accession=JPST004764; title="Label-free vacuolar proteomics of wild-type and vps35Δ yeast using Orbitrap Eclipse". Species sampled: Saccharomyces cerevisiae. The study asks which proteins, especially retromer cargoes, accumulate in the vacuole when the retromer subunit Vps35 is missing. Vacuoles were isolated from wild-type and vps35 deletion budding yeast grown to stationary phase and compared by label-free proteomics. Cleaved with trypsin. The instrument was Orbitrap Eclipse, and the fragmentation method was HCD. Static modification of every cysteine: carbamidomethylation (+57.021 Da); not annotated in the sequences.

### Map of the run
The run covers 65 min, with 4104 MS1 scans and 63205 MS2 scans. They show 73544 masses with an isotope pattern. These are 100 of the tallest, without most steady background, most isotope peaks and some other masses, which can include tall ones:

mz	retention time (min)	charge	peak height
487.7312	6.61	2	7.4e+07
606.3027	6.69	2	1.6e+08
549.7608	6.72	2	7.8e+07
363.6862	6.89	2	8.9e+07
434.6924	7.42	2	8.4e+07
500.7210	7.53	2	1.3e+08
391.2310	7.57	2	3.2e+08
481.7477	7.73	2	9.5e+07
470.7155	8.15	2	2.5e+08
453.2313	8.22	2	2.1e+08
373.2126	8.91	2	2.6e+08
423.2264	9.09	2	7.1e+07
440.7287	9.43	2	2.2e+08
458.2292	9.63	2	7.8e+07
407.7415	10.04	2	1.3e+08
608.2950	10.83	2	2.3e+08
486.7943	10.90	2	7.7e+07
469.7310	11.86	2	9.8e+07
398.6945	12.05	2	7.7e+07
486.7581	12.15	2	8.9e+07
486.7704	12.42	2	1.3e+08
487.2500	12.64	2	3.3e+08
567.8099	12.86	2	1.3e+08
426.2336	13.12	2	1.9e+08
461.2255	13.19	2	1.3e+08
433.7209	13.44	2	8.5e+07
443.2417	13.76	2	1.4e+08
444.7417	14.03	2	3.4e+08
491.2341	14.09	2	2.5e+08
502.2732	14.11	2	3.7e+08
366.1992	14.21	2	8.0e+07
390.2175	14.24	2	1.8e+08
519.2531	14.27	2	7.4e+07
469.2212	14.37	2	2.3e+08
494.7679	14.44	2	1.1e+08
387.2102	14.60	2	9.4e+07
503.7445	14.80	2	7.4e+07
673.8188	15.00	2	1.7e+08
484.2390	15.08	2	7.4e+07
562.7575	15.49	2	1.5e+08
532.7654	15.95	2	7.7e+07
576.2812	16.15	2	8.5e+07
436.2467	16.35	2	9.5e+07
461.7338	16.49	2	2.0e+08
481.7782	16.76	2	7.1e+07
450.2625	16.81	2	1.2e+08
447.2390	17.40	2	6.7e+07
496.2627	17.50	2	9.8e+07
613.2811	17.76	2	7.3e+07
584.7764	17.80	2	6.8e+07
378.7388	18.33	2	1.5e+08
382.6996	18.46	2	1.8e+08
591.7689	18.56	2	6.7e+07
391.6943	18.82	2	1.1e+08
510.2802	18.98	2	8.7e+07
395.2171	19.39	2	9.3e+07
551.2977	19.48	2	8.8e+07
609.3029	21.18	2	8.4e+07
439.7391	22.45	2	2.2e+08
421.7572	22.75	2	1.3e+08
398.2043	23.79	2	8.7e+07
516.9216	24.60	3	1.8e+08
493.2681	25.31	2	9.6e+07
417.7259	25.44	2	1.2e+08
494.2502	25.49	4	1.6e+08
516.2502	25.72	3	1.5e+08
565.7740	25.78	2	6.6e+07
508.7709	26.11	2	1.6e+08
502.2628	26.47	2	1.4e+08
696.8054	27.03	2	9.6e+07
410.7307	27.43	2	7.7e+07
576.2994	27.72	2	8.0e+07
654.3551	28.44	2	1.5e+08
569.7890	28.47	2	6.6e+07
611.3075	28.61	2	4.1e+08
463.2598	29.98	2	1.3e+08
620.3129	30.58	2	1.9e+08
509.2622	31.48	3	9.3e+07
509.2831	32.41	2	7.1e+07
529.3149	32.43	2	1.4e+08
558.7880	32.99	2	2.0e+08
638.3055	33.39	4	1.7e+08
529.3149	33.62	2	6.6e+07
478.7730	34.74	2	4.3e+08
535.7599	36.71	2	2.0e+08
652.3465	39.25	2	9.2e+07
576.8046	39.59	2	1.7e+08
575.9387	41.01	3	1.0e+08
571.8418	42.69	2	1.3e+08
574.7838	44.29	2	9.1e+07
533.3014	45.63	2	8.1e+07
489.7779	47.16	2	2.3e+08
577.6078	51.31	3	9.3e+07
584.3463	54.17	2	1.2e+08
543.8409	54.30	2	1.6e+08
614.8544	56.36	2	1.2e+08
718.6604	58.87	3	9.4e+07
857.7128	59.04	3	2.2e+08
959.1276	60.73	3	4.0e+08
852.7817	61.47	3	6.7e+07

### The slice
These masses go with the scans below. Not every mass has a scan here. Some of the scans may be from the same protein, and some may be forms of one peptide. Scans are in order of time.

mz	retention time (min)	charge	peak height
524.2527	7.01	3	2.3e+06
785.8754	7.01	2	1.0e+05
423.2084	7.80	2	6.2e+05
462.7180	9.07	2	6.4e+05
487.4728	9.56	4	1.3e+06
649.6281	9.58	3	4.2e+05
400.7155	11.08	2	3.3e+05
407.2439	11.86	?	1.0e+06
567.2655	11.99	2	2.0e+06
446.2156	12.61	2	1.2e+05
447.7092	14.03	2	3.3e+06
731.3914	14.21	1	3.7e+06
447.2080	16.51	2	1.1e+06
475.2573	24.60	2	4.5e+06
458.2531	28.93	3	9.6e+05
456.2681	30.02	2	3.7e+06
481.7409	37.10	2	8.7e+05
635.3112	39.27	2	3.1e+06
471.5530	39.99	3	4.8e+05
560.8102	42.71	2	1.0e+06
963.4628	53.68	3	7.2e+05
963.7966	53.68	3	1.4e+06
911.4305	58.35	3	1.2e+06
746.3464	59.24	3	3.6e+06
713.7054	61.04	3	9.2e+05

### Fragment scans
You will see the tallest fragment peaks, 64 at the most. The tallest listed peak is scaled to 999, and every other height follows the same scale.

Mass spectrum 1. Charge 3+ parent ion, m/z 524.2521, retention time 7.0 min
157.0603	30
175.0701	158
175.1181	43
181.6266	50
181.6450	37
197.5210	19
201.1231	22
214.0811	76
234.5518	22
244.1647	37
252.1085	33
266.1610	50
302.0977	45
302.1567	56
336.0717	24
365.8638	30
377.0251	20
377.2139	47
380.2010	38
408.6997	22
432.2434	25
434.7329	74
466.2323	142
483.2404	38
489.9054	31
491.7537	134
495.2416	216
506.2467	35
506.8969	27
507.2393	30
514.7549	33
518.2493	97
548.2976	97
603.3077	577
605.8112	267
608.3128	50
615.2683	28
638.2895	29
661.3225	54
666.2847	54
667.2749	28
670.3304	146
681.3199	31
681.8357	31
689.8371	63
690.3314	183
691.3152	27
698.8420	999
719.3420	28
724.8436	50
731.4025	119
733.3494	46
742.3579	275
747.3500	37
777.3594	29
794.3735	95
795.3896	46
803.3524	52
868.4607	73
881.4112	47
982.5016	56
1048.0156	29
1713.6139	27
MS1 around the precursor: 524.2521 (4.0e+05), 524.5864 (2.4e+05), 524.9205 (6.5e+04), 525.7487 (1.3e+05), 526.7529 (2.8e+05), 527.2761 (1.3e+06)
What each peak is: y1 +R = 175.1181, y3 +TT = 377.2139, y5 +PE = 603.3077, y5²⁺ = 302.1567, y6 +K = 731.4025, y7 +H = 868.4607, y7²⁺ = 434.7329, y8 +N = 982.5016, y8²⁺ = 491.7537, y9²⁺ +I = 548.2976, y10²⁺ +D = 605.8112, y11²⁺ +E = 670.3304, y12²⁺ +G = 698.8420, y12³⁺ = 466.2323, y13²⁺ +S = 742.3579, y13³⁺ = 495.2416, b2 +SS = 175.0701, y8-NH3²⁺ = 483.2404, y11-H2O²⁺ = 661.3225, y12-H2O²⁺ = 689.8371, y12-NH3²⁺ = 690.3314, y13-H2O²⁺ = 733.3494, b2-H2O = 157.0603, b3-H2O = 214.0811, precursor-H2O³⁺ = 518.2493, NH internal = 252.1085, HK internal = 266.1610, GED internal = 302.0977, NHK internal = 380.2010
Possible peptides:
- SSGEDINHKPETTR (very high, 99%)
From: Phosphatidylinositol 4-kinase LSB6 (LSB6, P42951)

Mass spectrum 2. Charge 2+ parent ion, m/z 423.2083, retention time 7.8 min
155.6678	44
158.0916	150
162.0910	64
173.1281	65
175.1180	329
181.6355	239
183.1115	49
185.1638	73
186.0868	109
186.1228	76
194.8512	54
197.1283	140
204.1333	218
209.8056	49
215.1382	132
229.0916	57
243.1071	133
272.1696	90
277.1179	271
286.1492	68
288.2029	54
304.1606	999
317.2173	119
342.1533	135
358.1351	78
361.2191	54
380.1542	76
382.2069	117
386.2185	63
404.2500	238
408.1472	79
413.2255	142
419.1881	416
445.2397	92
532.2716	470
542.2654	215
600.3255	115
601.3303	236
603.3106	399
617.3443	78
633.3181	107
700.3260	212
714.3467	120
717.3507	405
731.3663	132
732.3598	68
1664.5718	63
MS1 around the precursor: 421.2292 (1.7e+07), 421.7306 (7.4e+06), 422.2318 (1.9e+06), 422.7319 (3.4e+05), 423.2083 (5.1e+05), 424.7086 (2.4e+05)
What each peak is: y1 +R = 175.1180, y2 +E = 304.1606, y3 +D = 419.1881, y4 +L = 532.2716, y5 +A = 603.3106, y6 +N = 717.3507, b3 +GAN = 243.1071, y1-NH3 = 158.0916, y2-H2O = 286.1492, y6-NH3 = 700.3260, AN internal = 186.0868
Possible peptides:
- GANALDER (very high, 99%)
From: General transcription and DNA repair factor IIH helicase subunit XPD/RAD3 (RAD3, P06839)

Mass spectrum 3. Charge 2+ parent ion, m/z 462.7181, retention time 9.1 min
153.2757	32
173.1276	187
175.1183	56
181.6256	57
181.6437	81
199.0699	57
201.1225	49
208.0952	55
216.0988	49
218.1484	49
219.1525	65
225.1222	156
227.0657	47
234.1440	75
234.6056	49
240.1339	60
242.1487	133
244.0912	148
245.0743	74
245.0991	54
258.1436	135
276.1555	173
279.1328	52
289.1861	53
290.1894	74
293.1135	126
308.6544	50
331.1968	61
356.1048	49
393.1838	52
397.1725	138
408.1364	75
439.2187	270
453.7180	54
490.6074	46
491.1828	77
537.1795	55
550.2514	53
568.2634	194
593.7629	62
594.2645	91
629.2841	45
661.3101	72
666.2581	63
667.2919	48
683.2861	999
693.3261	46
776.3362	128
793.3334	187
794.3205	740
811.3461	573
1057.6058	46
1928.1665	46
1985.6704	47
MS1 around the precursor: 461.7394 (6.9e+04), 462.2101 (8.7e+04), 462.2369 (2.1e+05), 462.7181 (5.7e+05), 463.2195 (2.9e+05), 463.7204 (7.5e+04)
What each peak is: y2 +EK = 276.1555, y3 +Y = 439.2187, y4 +E = 568.2634, y5 +D = 683.2861, y6 +Q = 811.3461, b2 +LQ = 242.1487, y2-H2O = 258.1436, y4-H2O = 550.2514, y5-NH3 = 666.2581, y6-H2O = 793.3334, y6-NH3 = 794.3205, y6-H2O²⁺ = 397.1725, b2-NH3 = 225.1222, precursor-H2O²⁺ = 453.7180, QD-CO internal = 216.0988, DE-H2O internal = 227.0657, QD internal = 244.0912, DE internal = 245.0743, EY internal = 293.1135, DEYE internal = 537.1795
Possible peptides:
- LQDEYEK (very high, 99%)
From: General transcription and DNA repair factor IIH helicase subunit XPD/RAD3 (RAD3, P06839)

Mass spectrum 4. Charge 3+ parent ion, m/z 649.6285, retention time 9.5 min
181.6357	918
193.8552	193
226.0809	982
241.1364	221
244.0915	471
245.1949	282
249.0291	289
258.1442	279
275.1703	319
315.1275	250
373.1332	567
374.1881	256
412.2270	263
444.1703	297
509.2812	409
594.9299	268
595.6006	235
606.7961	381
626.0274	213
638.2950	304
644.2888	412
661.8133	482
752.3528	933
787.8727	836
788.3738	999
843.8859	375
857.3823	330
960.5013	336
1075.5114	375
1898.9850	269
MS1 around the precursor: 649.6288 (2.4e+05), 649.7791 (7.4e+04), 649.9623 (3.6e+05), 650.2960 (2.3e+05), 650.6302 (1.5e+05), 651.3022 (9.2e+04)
What each peak is: y2 +QK = 275.1703, y3 +H = 412.2270, y4 +P = 509.2812, y8 = 960.5013, y10²⁺ +HD = 606.7961, y12²⁺ +YQ = 752.3528, y13²⁺ +A = 787.8727, b2 +(+42.01)-SN = 244.0915, b3 +E = 373.1332, b4 +A = 444.1703, y2-NH3 = 258.1442, y11-H2O²⁺ = 661.8133, y14-NH3²⁺ = 843.8859, b2-H2O = 226.0809, NEA internal = 315.1275, y13²⁺ M+1 = 788.3738
Possible peptides:
- (+42.01)-SNEAYQHDHTVNPHQK (very high, 99%)
From: Phosphatidylinositol 4-kinase LSB6 (LSB6, P42951)

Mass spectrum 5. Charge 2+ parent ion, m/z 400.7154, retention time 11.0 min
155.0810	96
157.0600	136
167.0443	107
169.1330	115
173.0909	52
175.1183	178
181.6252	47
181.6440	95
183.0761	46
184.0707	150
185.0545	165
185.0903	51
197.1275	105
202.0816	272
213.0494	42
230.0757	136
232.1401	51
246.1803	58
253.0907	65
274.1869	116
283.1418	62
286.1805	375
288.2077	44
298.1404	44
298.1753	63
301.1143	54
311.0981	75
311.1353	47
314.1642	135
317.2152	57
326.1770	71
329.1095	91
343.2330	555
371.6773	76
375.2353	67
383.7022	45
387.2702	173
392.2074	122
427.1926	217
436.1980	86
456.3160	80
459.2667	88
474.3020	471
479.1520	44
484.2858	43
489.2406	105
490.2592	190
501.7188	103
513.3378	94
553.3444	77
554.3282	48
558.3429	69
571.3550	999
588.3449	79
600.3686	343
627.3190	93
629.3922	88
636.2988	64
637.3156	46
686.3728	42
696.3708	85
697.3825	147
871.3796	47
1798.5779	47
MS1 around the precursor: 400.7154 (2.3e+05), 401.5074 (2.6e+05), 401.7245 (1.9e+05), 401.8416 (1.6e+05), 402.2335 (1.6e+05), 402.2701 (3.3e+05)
What each peak is: y1 +R = 175.1183, y2 +V = 274.1869, y3 +I = 387.2702, y4 +S = 474.3020, y5 +P = 571.3550, y5²⁺ = 286.1805, b2 +ND = 230.0757, y5-H2O = 553.3444, y5-NH3 = 554.3282, b2-NH3 = 213.0494, a2 = 202.0816, PSI internal = 298.1753
Possible peptides:
- NDPSIVR (low, 50%)
- NDPVSLR (low, 45%)
From: General transcription and DNA repair factor IIH helicase subunit XPD/RAD3 (RAD3, P06839), if the peptide is right

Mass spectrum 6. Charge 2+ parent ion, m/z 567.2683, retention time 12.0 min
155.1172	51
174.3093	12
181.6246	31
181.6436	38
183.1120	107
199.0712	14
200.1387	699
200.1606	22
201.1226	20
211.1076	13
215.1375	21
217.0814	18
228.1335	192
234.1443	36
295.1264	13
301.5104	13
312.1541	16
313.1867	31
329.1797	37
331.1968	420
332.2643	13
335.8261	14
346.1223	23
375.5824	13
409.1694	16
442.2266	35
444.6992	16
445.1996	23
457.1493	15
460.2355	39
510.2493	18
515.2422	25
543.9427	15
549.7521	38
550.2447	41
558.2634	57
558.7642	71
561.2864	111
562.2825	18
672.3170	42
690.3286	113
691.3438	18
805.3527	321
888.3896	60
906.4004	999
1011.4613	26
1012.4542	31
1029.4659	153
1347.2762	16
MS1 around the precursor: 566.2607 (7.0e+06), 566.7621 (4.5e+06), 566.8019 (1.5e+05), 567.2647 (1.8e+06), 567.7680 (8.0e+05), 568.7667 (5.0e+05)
What each peak is: y2 +SK = 234.1443, y3 +P = 331.1968, y4 +E = 460.2355, y5 +T = 561.2864, y6 +E = 690.3286, y7 +D = 805.3527, y8 +T = 906.4004, y9²⁺ +L = 510.2493, b2 +NL = 228.1335, b3 +T = 329.1797, y3-H2O = 313.1867, y4-H2O = 442.2266, y6-H2O = 672.3170, y8-H2O = 888.3896, y8-H2O²⁺ = 444.6992, b2-NH3 = 211.1076, b3-NH3 = 312.1541, a2 = 200.1387, precursor-H2O²⁺ = 558.2634, TD-H2O internal = 199.0712, LT internal = 215.1375, TD internal = 217.0814, TDE internal = 346.1223, precursor-H2O²⁺ M+1 = 558.7642
Possible peptides:
- NLTDETEPSK (very high, 99%)
From: Phosphatidylinositol 4-kinase LSB6 (LSB6, P42951)

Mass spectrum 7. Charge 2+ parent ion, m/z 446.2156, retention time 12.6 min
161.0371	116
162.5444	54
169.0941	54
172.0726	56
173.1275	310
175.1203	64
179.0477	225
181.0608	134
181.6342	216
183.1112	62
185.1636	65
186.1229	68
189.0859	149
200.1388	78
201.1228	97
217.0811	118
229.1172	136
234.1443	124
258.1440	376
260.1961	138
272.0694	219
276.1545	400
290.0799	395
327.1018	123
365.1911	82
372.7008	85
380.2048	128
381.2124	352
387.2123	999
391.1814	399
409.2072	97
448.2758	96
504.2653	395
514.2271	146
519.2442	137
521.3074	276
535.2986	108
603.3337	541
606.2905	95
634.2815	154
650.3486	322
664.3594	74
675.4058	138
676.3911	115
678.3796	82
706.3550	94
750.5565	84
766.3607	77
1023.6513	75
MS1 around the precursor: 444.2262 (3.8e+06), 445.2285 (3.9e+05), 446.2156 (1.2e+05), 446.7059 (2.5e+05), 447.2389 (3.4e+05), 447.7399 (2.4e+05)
What each peak is: y2 +EK = 276.1545, y3 +D = 391.1814, y4 +I = 504.2653, y5 +V = 603.3337, y2-H2O = 258.1440, b2-NH3 = 272.0694
Possible peptides:
- CQVIDEK (very high, 98%)
From: Phosphatidylinositol 4-kinase LSB6 (LSB6, P42951)

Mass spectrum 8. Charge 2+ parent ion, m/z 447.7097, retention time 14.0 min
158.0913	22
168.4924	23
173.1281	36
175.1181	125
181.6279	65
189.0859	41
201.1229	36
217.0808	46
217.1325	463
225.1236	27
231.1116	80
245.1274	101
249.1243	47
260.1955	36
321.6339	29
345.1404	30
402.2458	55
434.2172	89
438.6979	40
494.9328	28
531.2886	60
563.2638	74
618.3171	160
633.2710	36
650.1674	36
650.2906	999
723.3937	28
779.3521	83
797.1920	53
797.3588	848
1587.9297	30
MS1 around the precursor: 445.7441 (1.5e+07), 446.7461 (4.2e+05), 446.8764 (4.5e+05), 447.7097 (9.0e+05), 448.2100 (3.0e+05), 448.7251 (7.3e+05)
What each peak is: y1 +R = 175.1181, y3 +QM = 434.2172, y4 +E = 563.2638, y5 +S = 650.2906, y6 +F = 797.3588, b2 +PF = 245.1274, y1-NH3 = 158.0913, y6-H2O = 779.3521, a2 = 217.1325, SE-CO internal = 189.0859, SE internal = 217.0808, SEQ internal = 345.1404
Possible peptides:
- PFSEQMR (very high, 99%)
From: Phosphatidylinositol 4-kinase LSB6 (LSB6, P42951)

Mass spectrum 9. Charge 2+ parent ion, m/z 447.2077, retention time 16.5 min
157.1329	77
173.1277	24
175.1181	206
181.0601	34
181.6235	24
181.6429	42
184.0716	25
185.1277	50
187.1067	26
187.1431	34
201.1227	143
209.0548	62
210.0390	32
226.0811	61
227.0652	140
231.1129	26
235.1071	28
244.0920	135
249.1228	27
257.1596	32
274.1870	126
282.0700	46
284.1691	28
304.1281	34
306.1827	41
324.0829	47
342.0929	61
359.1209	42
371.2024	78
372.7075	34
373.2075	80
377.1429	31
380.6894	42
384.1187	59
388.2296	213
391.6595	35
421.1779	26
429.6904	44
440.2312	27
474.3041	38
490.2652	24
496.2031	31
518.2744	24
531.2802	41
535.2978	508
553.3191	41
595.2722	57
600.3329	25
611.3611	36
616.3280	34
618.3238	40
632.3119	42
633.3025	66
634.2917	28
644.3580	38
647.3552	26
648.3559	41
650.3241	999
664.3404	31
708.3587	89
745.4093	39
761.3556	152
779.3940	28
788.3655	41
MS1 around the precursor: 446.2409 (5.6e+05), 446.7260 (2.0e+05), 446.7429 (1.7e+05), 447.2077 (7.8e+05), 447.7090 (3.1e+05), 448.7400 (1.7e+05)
What each peak is: y1 +R = 175.1181, y2 +V = 274.1870, y3 +N = 388.2296, y4 +F = 535.2978, y5 +D = 650.3241, b2 +DQ = 244.0920, b3 +D = 359.1209, y2-NH3 = 257.1596, y3-NH3 = 371.2024, y4-NH3 = 518.2744, y5-H2O = 632.3119, y5-NH3 = 633.3025, y6-NH3 = 761.3556, y6-H2O²⁺ = 380.6894, b2-H2O = 226.0811, b2-NH3 = 227.0652, b3-NH3 = 342.0929, DFN internal = 377.1429
Possible peptides:
- DQDFNVR (very high, 99%)
From: Phosphatidylinositol 4-kinase LSB6 (LSB6, P42951)

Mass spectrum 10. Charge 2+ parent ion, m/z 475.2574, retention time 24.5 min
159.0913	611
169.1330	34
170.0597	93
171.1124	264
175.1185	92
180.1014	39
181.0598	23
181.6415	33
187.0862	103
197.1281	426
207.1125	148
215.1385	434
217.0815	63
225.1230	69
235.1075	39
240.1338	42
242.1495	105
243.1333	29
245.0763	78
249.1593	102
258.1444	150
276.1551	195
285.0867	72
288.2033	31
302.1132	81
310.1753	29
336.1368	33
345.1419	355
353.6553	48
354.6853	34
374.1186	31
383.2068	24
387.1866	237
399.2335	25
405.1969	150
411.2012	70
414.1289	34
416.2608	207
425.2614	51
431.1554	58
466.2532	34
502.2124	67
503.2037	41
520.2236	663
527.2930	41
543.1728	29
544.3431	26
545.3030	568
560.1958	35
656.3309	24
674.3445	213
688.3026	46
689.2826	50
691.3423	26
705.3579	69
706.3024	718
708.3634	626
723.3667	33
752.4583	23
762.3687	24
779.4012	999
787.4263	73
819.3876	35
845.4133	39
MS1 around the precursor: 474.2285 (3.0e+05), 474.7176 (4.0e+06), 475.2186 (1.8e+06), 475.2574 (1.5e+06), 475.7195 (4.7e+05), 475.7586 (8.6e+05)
What each peak is: y1 +R = 175.1185, y2 +L = 288.2033, y3 +Q = 416.2608, y4 +E = 545.3030, y5 +Y = 708.3634, y5²⁺ = 354.6853, y6 +A = 779.4012, b2 +GL = 171.1124, b3 +A = 242.1495, y3-NH3 = 399.2335, y4-H2O = 527.2930, y5-NH3 = 691.3423, y6-NH3 = 762.3687, precursor-H2O²⁺ = 466.2532
Possible peptides:
- GLAYEQLR (very high, 99%)
From: Phosphatidylinositol 4-kinase LSB6 (LSB6, P42951)

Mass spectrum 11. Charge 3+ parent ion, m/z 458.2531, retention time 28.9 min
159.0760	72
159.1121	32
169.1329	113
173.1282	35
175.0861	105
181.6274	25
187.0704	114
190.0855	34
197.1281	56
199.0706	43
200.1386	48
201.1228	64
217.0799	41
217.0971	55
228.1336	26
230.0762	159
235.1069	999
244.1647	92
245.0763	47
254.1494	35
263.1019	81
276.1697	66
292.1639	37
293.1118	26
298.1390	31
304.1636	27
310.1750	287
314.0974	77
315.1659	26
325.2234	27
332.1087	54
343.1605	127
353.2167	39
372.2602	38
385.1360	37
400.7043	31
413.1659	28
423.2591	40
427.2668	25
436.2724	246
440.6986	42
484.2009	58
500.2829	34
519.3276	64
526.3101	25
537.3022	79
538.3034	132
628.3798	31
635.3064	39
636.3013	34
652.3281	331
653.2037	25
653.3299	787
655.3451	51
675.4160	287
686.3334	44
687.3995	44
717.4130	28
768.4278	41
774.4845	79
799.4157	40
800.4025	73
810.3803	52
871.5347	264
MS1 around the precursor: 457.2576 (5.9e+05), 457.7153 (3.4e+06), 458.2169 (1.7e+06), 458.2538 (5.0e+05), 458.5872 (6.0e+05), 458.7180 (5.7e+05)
What each peak is: y2 +PK = 244.1647, y3 +K = 372.2602, y4 +F = 519.3276, y6 +GV = 675.4160, y7 +V = 774.4845, y8 +P = 871.5347, y8²⁺ = 436.2724, y10³⁺ +SV = 353.2167, b2 +AD = 187.0704, b4-H2O = 385.1360, b5-H2O = 484.2009, a2 = 159.0760, PVG internal = 254.1494, GVF internal = 304.1636, DES-H2O internal = 314.0974, DES internal = 332.1087, PVGVF internal = 500.2829, PVGVFK internal = 628.3798
Possible peptides:
- ADESVPVGVFKPK (very high, 99%)
From: Phosphatidylinositol 4-kinase LSB6 (LSB6, P42951)

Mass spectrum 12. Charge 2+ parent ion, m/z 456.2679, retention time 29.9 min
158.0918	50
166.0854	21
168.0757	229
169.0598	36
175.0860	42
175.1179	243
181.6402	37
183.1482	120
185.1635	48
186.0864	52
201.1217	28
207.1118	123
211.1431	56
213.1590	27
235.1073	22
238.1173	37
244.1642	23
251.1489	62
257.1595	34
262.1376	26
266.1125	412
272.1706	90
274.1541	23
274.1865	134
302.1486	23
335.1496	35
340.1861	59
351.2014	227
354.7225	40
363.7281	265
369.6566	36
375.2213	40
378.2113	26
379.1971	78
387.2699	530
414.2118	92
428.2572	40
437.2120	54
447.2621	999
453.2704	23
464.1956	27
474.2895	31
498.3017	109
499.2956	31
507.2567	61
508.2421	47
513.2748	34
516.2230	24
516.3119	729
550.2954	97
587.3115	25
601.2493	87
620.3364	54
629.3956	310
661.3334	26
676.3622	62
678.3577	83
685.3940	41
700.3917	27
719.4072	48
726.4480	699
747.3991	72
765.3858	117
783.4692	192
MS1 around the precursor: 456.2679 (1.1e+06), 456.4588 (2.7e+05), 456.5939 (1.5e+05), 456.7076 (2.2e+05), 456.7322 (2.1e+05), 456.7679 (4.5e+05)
What each peak is: y1 +R = 175.1179, y2 +V = 274.1865, y3 +L = 387.2699, y4 +E = 516.3119, y5 +L = 629.3956, y6 +P = 726.4480, y6²⁺ = 363.7281, y7 +G = 783.4692, b2 +QG = 186.0864, y2-NH3 = 257.1595, y4-H2O = 498.3017, y6-H2O²⁺ = 354.7225, b2-H2O = 168.0757, b2-NH3 = 169.0598, b3-NH3 = 266.1125, b4-H2O = 378.2113, b4-NH3 = 379.1971, b5-H2O = 507.2567, b5-NH3 = 508.2421, b6-H2O = 620.3364, b7-H2O = 719.4072, a2 = 158.0918, precursor-H2O²⁺ = 447.2621, PL-CO internal = 183.1482, LV-CO internal = 185.1635, PL internal = 211.1431, LV internal = 213.1590, PLE internal = 340.1861, PLEL internal = 453.2704
Possible peptides:
- QGPLELVR (very high, 99%)
From: Phosphatidylinositol 4-kinase LSB6 (LSB6, P42951)

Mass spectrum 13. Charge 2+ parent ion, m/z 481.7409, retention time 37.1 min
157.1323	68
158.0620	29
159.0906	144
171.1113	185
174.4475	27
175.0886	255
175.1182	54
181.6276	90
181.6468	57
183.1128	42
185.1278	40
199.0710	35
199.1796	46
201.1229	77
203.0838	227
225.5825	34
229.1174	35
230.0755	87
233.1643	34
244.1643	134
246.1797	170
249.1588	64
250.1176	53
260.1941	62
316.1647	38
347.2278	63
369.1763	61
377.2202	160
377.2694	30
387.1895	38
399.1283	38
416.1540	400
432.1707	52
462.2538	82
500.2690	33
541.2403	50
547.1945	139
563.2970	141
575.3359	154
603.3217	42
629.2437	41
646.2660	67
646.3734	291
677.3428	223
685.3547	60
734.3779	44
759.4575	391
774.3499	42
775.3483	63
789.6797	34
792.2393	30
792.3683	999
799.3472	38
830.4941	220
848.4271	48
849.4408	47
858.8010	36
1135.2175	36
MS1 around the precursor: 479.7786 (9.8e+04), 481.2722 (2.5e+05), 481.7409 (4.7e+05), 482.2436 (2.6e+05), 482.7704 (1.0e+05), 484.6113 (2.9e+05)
What each peak is: y2 +VK = 246.1797, y3 +M = 377.2202, y4 +W = 563.2970, y5 +N = 677.3428, y6 +D = 792.3683, b2 +GL = 171.1113, y6-H2O = 774.3499, y6-NH3 = 775.3483, b7-NH3 = 799.3472, DNW internal = 416.1540, NWM internal = 432.1707, DNWM internal = 547.1945, imm(W) = 159.0906
Possible peptides:
- GLDNWMVK (very high, 99%)
From: Phosphatidylinositol 4-kinase LSB6 (LSB6, P42951)
Probable co-eluting peptide: MALAIDSIK, 2+, precursor 481.27. Ions: b2 = 203.0838, y2 = 260.1941, b3 = 316.1647, y3 = 347.2278, y4 = 462.2538, y5 = 575.3359, y6 = 646.3734, y7 = 759.4575, y8 = 830.4941

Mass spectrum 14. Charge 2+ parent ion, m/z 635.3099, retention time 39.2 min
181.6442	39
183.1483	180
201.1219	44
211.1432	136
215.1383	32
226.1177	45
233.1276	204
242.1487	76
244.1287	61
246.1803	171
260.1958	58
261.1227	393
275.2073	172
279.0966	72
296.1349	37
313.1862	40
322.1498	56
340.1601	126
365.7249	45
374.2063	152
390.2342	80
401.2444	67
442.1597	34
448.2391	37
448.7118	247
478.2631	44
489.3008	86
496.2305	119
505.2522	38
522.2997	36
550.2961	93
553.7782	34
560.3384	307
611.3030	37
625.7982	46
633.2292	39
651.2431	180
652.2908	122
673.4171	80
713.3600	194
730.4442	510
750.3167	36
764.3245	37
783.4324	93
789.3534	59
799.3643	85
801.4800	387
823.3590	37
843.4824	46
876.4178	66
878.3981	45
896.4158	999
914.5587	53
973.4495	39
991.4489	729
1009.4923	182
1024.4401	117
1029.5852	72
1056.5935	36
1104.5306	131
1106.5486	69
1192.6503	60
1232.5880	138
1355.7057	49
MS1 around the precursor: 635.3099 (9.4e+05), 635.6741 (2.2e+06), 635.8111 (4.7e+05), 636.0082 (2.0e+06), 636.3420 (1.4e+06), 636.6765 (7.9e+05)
What each peak is: y2 +VK = 246.1803, y4 +SD = 448.2391, y5 +Y = 611.3030, y7 +GM = 799.3643, y8 +P = 896.4158, y8²⁺ = 448.7118, y9 +L = 1009.4923, y9²⁺ = 505.2522, y10 +P = 1106.5486, y10²⁺ = 553.7782, b2 +YP = 261.1227, b3 +L = 374.2063, b9 = 1024.4401, y8-H2O = 878.3981, a2 = 233.1276, PGMYSD internal = 651.2431
Possible peptides:
- YPLPGMYSDVK (very high, 99%)
From: Phosphatidylinositol 4-kinase LSB6 (LSB6, P42951)
Probable co-eluting peptide: TTHPLYYDIAGIAVDKK, 3+, precursor 635.67. Ions: y2 = 275.2073, b3 = 340.1601, y3 = 390.2342, y4 = 489.3008, b5 = 550.2961, y5 = 560.3384, b6 = 713.3600, y7 = 730.4442, y8 = 801.4800, b7 = 876.4178, y9 = 914.5587, b8 = 991.4489, y10 = 1029.5852, b9 = 1104.5306, y11 = 1192.6503, b11 = 1232.5880

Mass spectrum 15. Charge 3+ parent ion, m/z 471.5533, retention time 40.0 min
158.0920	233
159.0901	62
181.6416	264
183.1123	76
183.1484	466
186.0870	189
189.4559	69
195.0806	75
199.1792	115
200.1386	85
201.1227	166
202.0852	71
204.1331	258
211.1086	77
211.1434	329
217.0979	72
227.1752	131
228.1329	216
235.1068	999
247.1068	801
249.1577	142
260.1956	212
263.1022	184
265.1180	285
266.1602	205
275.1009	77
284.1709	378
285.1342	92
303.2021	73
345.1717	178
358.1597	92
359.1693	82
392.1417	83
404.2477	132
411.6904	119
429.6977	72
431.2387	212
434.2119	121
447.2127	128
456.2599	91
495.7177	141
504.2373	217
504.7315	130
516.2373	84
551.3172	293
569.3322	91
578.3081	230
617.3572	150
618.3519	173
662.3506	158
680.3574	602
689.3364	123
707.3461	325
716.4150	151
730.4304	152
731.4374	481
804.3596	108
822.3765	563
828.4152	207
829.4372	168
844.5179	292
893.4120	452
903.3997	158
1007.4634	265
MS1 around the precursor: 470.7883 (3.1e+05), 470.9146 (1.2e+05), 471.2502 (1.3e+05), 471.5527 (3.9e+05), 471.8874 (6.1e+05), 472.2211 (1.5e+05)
What each peak is: y2 +HK = 284.1709, y3 +F = 431.2387, y4 +F = 578.3081, y5 +E = 707.3461, y6 +D = 822.3765, y6²⁺ = 411.6904, y7 +A = 893.4120, y7²⁺ = 447.2127, y8 +N = 1007.4634, y8²⁺ = 504.2373, y2-H2O = 266.1602, y5-H2O = 689.3364, y5-H2O²⁺ = 345.1717, y6-H2O = 804.3596, y8-NH3²⁺ = 495.7177, b2-H2O = 275.1009, a2 = 265.1180, DEF internal = 392.1417
Possible peptides:
- EYINADEFFHK (very high, 99%)
From: Phosphatidylinositol 4-kinase LSB6 (LSB6, P42951)

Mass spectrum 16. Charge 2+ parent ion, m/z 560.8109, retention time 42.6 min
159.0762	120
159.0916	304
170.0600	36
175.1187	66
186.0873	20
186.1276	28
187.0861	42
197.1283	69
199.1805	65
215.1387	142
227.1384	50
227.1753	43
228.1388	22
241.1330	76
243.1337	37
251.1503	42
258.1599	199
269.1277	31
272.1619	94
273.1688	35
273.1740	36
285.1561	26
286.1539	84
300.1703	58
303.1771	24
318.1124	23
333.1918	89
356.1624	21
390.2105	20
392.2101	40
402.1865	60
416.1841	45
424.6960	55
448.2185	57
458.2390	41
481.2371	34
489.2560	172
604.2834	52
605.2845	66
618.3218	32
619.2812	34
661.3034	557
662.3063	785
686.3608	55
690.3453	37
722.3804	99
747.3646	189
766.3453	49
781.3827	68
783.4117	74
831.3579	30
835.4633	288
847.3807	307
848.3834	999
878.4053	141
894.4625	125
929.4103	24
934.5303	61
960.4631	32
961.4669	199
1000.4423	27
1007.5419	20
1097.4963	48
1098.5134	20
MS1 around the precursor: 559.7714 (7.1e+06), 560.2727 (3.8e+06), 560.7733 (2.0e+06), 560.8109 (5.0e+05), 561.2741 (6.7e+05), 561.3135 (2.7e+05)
What each peak is: y6 = 722.3804, y7 +L = 835.4633, y8 +V = 934.5303, b2 +WV = 286.1539, a2 = 258.1599, imm(W) = 159.0916
Possible peptides:
- WVLGYNLQK (high, 90%)
From: Phosphatidylinositol 4-kinase LSB6 (LSB6, P42951)
Probable co-eluting peptide: SALWGDWQR, 2+, precursor 559.77. Ions: b2 = 159.0762, y1 = 175.1187, b3 = 272.1619, y2 = 303.1771, b4 = 458.2390, y3 = 489.2560, y4 = 604.2834, y5 = 661.3034, y6 = 847.3807, y7 = 960.4631

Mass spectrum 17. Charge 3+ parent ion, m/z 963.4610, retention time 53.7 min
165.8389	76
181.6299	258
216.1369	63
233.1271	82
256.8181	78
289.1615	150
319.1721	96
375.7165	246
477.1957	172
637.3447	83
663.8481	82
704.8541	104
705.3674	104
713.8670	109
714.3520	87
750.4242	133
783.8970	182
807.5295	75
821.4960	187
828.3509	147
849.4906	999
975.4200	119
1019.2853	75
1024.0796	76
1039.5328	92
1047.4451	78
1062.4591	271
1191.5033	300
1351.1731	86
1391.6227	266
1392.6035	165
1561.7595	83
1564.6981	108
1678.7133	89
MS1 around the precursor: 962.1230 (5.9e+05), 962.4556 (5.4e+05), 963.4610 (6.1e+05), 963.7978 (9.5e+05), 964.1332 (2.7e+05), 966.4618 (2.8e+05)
What each peak is: y2 +NR = 289.1615, y6 = 828.3509, y7 +F = 975.4200, y8 +S = 1062.4591, y9 +E = 1191.5033, y11 +SI = 1391.6227, y14 +DTA = 1678.7133, b5 = 637.3447, b5²⁺ = 319.1721, b6 +L = 750.4242, b6²⁺ = 375.7165, b7 +V = 849.4906, b12²⁺ = 713.8670, b12-H2O²⁺ = 704.8541, b12-NH3²⁺ = 705.3674, b14-H2O²⁺ = 783.8970, a7 = 821.4960, PYTD internal = 477.1957
Possible peptides:
- RLETHLVPYTDTASIESFNFYDNR (high, 90%)
From: Phosphatidylinositol 4-kinase LSB6 (LSB6, P42951)

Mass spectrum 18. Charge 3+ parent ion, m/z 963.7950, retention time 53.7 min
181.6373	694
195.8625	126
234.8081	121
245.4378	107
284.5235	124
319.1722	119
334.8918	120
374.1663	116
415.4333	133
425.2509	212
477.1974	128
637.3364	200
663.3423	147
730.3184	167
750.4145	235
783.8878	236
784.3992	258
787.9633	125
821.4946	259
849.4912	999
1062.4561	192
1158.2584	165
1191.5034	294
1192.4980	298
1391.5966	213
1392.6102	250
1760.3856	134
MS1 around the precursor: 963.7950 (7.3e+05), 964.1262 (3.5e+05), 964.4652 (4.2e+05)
What each peak is: y8 = 1062.4561, y9 +E = 1191.5034, y11 +SI = 1391.5966, b5 = 637.3364, b5²⁺ = 319.1722, b6 +L = 750.4145, b7 +V = 849.4912, b7²⁺ = 425.2509, b11²⁺ = 663.3423, b14-H2O²⁺ = 783.8878, b14-NH3²⁺ = 784.3992, a7 = 821.4946, PYTD internal = 477.1974, y9 M+1 = 1192.4980, y11 M+1 = 1392.6102
Possible peptides:
- RLETHLVPYTDTASIESFNFYDNR with an M+1 precursor (high, 90%)
From: Phosphatidylinositol 4-kinase LSB6 (LSB6, P42951)

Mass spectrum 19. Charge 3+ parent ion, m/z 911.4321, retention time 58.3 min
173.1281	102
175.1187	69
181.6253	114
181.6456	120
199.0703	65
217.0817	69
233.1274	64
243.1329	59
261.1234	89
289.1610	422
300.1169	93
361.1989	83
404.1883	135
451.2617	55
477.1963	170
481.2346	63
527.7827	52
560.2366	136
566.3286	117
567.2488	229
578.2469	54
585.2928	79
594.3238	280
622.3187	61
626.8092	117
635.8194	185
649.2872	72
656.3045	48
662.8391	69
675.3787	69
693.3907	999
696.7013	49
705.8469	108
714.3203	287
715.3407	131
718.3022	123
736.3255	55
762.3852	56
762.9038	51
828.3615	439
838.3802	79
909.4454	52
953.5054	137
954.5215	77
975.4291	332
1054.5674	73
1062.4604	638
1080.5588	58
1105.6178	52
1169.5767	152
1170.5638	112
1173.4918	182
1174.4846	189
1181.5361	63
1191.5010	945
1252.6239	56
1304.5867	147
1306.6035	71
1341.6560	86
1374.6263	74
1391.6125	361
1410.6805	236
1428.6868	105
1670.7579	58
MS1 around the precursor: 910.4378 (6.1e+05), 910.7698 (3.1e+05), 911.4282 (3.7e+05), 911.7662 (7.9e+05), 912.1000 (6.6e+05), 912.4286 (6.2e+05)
Against scan 17, this peptide measures about 156.09 Da lighter. Recurring here: that scan's y2, y6, y7, y8, y9 and y11. Moved by the same mass, divided by the ion's charge: scan 17's b6 to 594.3238 (b5 here), b7 to 693.3907 (b6 here), b12²⁺ to 635.8194 (b11²⁺ here).
What each peak is: y1 +R = 175.1187, y2 +N = 289.1610, y3 +D = 404.1883, y4 +Y = 567.2488, y5 +F = 714.3203, y6 +N = 828.3615, y7 +F = 975.4291, y8 +S = 1062.4604, y9 +E = 1191.5010, y10 +I = 1304.5867, y11 +S = 1391.6125, b2 +LE = 243.1329, b4 +TH = 481.2346, b5 +L = 594.3238, b6 +V = 693.3907, b8 +PY = 953.5054, b9²⁺ +T = 527.7827, b10 +D = 1169.5767, b10²⁺ = 585.2928, b11²⁺ +T = 635.8194, b12 +A = 1341.6560, b13 +S = 1428.6868, y9-H2O = 1173.4918, y9-NH3 = 1174.4846, b6-H2O = 675.3787, b11-H2O = 1252.6239, b11-H2O²⁺ = 626.8092, b13-H2O = 1410.6805, b13-H2O²⁺ = 705.8469, b14-H2O²⁺ = 762.3852, a5 = 566.3286, TD-H2O internal = 199.0703, TD internal = 217.0817, PY-CO internal = 233.1274, PY internal = 261.1234, THLV internal = 451.2617, PYTD internal = 477.1963, PYTDT internal = 578.2469
Possible peptides:
- LETHLVPYTDTASIESFNFYDNR (very high, 99%)
From: Phosphatidylinositol 4-kinase LSB6 (LSB6, P42951)

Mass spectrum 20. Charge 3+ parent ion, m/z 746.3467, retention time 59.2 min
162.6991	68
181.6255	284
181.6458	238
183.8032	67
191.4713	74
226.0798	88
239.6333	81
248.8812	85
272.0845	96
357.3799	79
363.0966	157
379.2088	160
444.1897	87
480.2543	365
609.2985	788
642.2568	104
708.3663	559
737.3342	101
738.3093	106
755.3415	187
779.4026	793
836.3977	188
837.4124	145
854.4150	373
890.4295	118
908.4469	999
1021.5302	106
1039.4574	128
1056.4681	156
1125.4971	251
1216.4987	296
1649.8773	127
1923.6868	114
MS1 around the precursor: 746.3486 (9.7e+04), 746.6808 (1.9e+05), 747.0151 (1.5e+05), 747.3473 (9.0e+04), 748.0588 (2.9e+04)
What each peak is: y3 +FGR = 379.2088, y4 +T = 480.2543, y5 +E = 609.2985, y6 +V = 708.3663, y7 +A = 779.4026, y8 +E = 908.4469, y9 +I = 1021.5302, b5 = 642.2568, b6 +L = 755.3415, b7 +V = 854.4150, b9 +SD = 1056.4681, b10 +C = 1216.4987, y8-H2O = 890.4295, b2-H2O = 226.0798, b6-H2O = 737.3342, b7-H2O = 836.3977, b9-NH3 = 1039.4574, SDC internal = 363.0966
Possible peptides:
- ENFNHLVSDCIEAVETFGR (very high, 99%)
From: Phosphatidylinositol 4-kinase LSB6 (LSB6, P42951)

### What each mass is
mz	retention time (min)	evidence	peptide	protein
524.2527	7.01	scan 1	SSGEDINHKPETTR	LSB6
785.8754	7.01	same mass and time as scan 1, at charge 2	SSGEDINHKPETTR	LSB6
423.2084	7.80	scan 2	GANALDER	RAD3
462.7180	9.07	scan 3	LQDEYEK	RAD3
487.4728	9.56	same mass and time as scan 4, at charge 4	(+42.01)-SNEAYQHDHTVNPHQK	LSB6
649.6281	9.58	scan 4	(+42.01)-SNEAYQHDHTVNPHQK	LSB6
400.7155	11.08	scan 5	NDPSIVR (uncertain)	RAD3, if the peptide is right
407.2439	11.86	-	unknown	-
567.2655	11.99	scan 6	NLTDETEPSK	LSB6
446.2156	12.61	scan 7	CQVIDEK	LSB6
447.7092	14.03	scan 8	PFSEQMR	LSB6
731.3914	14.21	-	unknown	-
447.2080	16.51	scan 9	DQDFNVR	LSB6
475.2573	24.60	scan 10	GLAYEQLR	LSB6
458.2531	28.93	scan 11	ADESVPVGVFKPK	LSB6
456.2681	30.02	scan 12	QGPLELVR	LSB6
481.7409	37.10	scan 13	GLDNWMVK	LSB6
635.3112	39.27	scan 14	YPLPGMYSDVK	LSB6
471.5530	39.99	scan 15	EYINADEFFHK	LSB6
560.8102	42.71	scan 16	WVLGYNLQK	LSB6
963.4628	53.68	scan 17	RLETHLVPYTDTASIESFNFYDNR	LSB6
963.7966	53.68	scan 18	RLETHLVPYTDTASIESFNFYDNR with an M+1 precursor	LSB6
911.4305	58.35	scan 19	LETHLVPYTDTASIESFNFYDNR	LSB6
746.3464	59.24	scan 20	ENFNHLVSDCIEAVETFGR	LSB6
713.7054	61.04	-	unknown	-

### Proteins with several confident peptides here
- Scans 1, 4, 6, 7, 8, 9, 10, 11, 12, 13, 14, 15, 16, 17, 18, 19 and 20: 16 peptides of Phosphatidylinositol 4-kinase LSB6 (LSB6, P42951). These scans cover residues 2-17, 128-135, 144-162, 182-194, 242-265, 268-276, 291-312, 319-342, 389-396, 444-450, 477-483, 508-515 and 519-525 of its 607 residues.
- Scans 2 and 3: 2 peptides of General transcription and DNA repair factor IIH helicase subunit XPD/RAD3 (RAD3, P06839). These scans cover residues 263-270 and 282-288 of its 778 residues. Scan 5 may belong here too.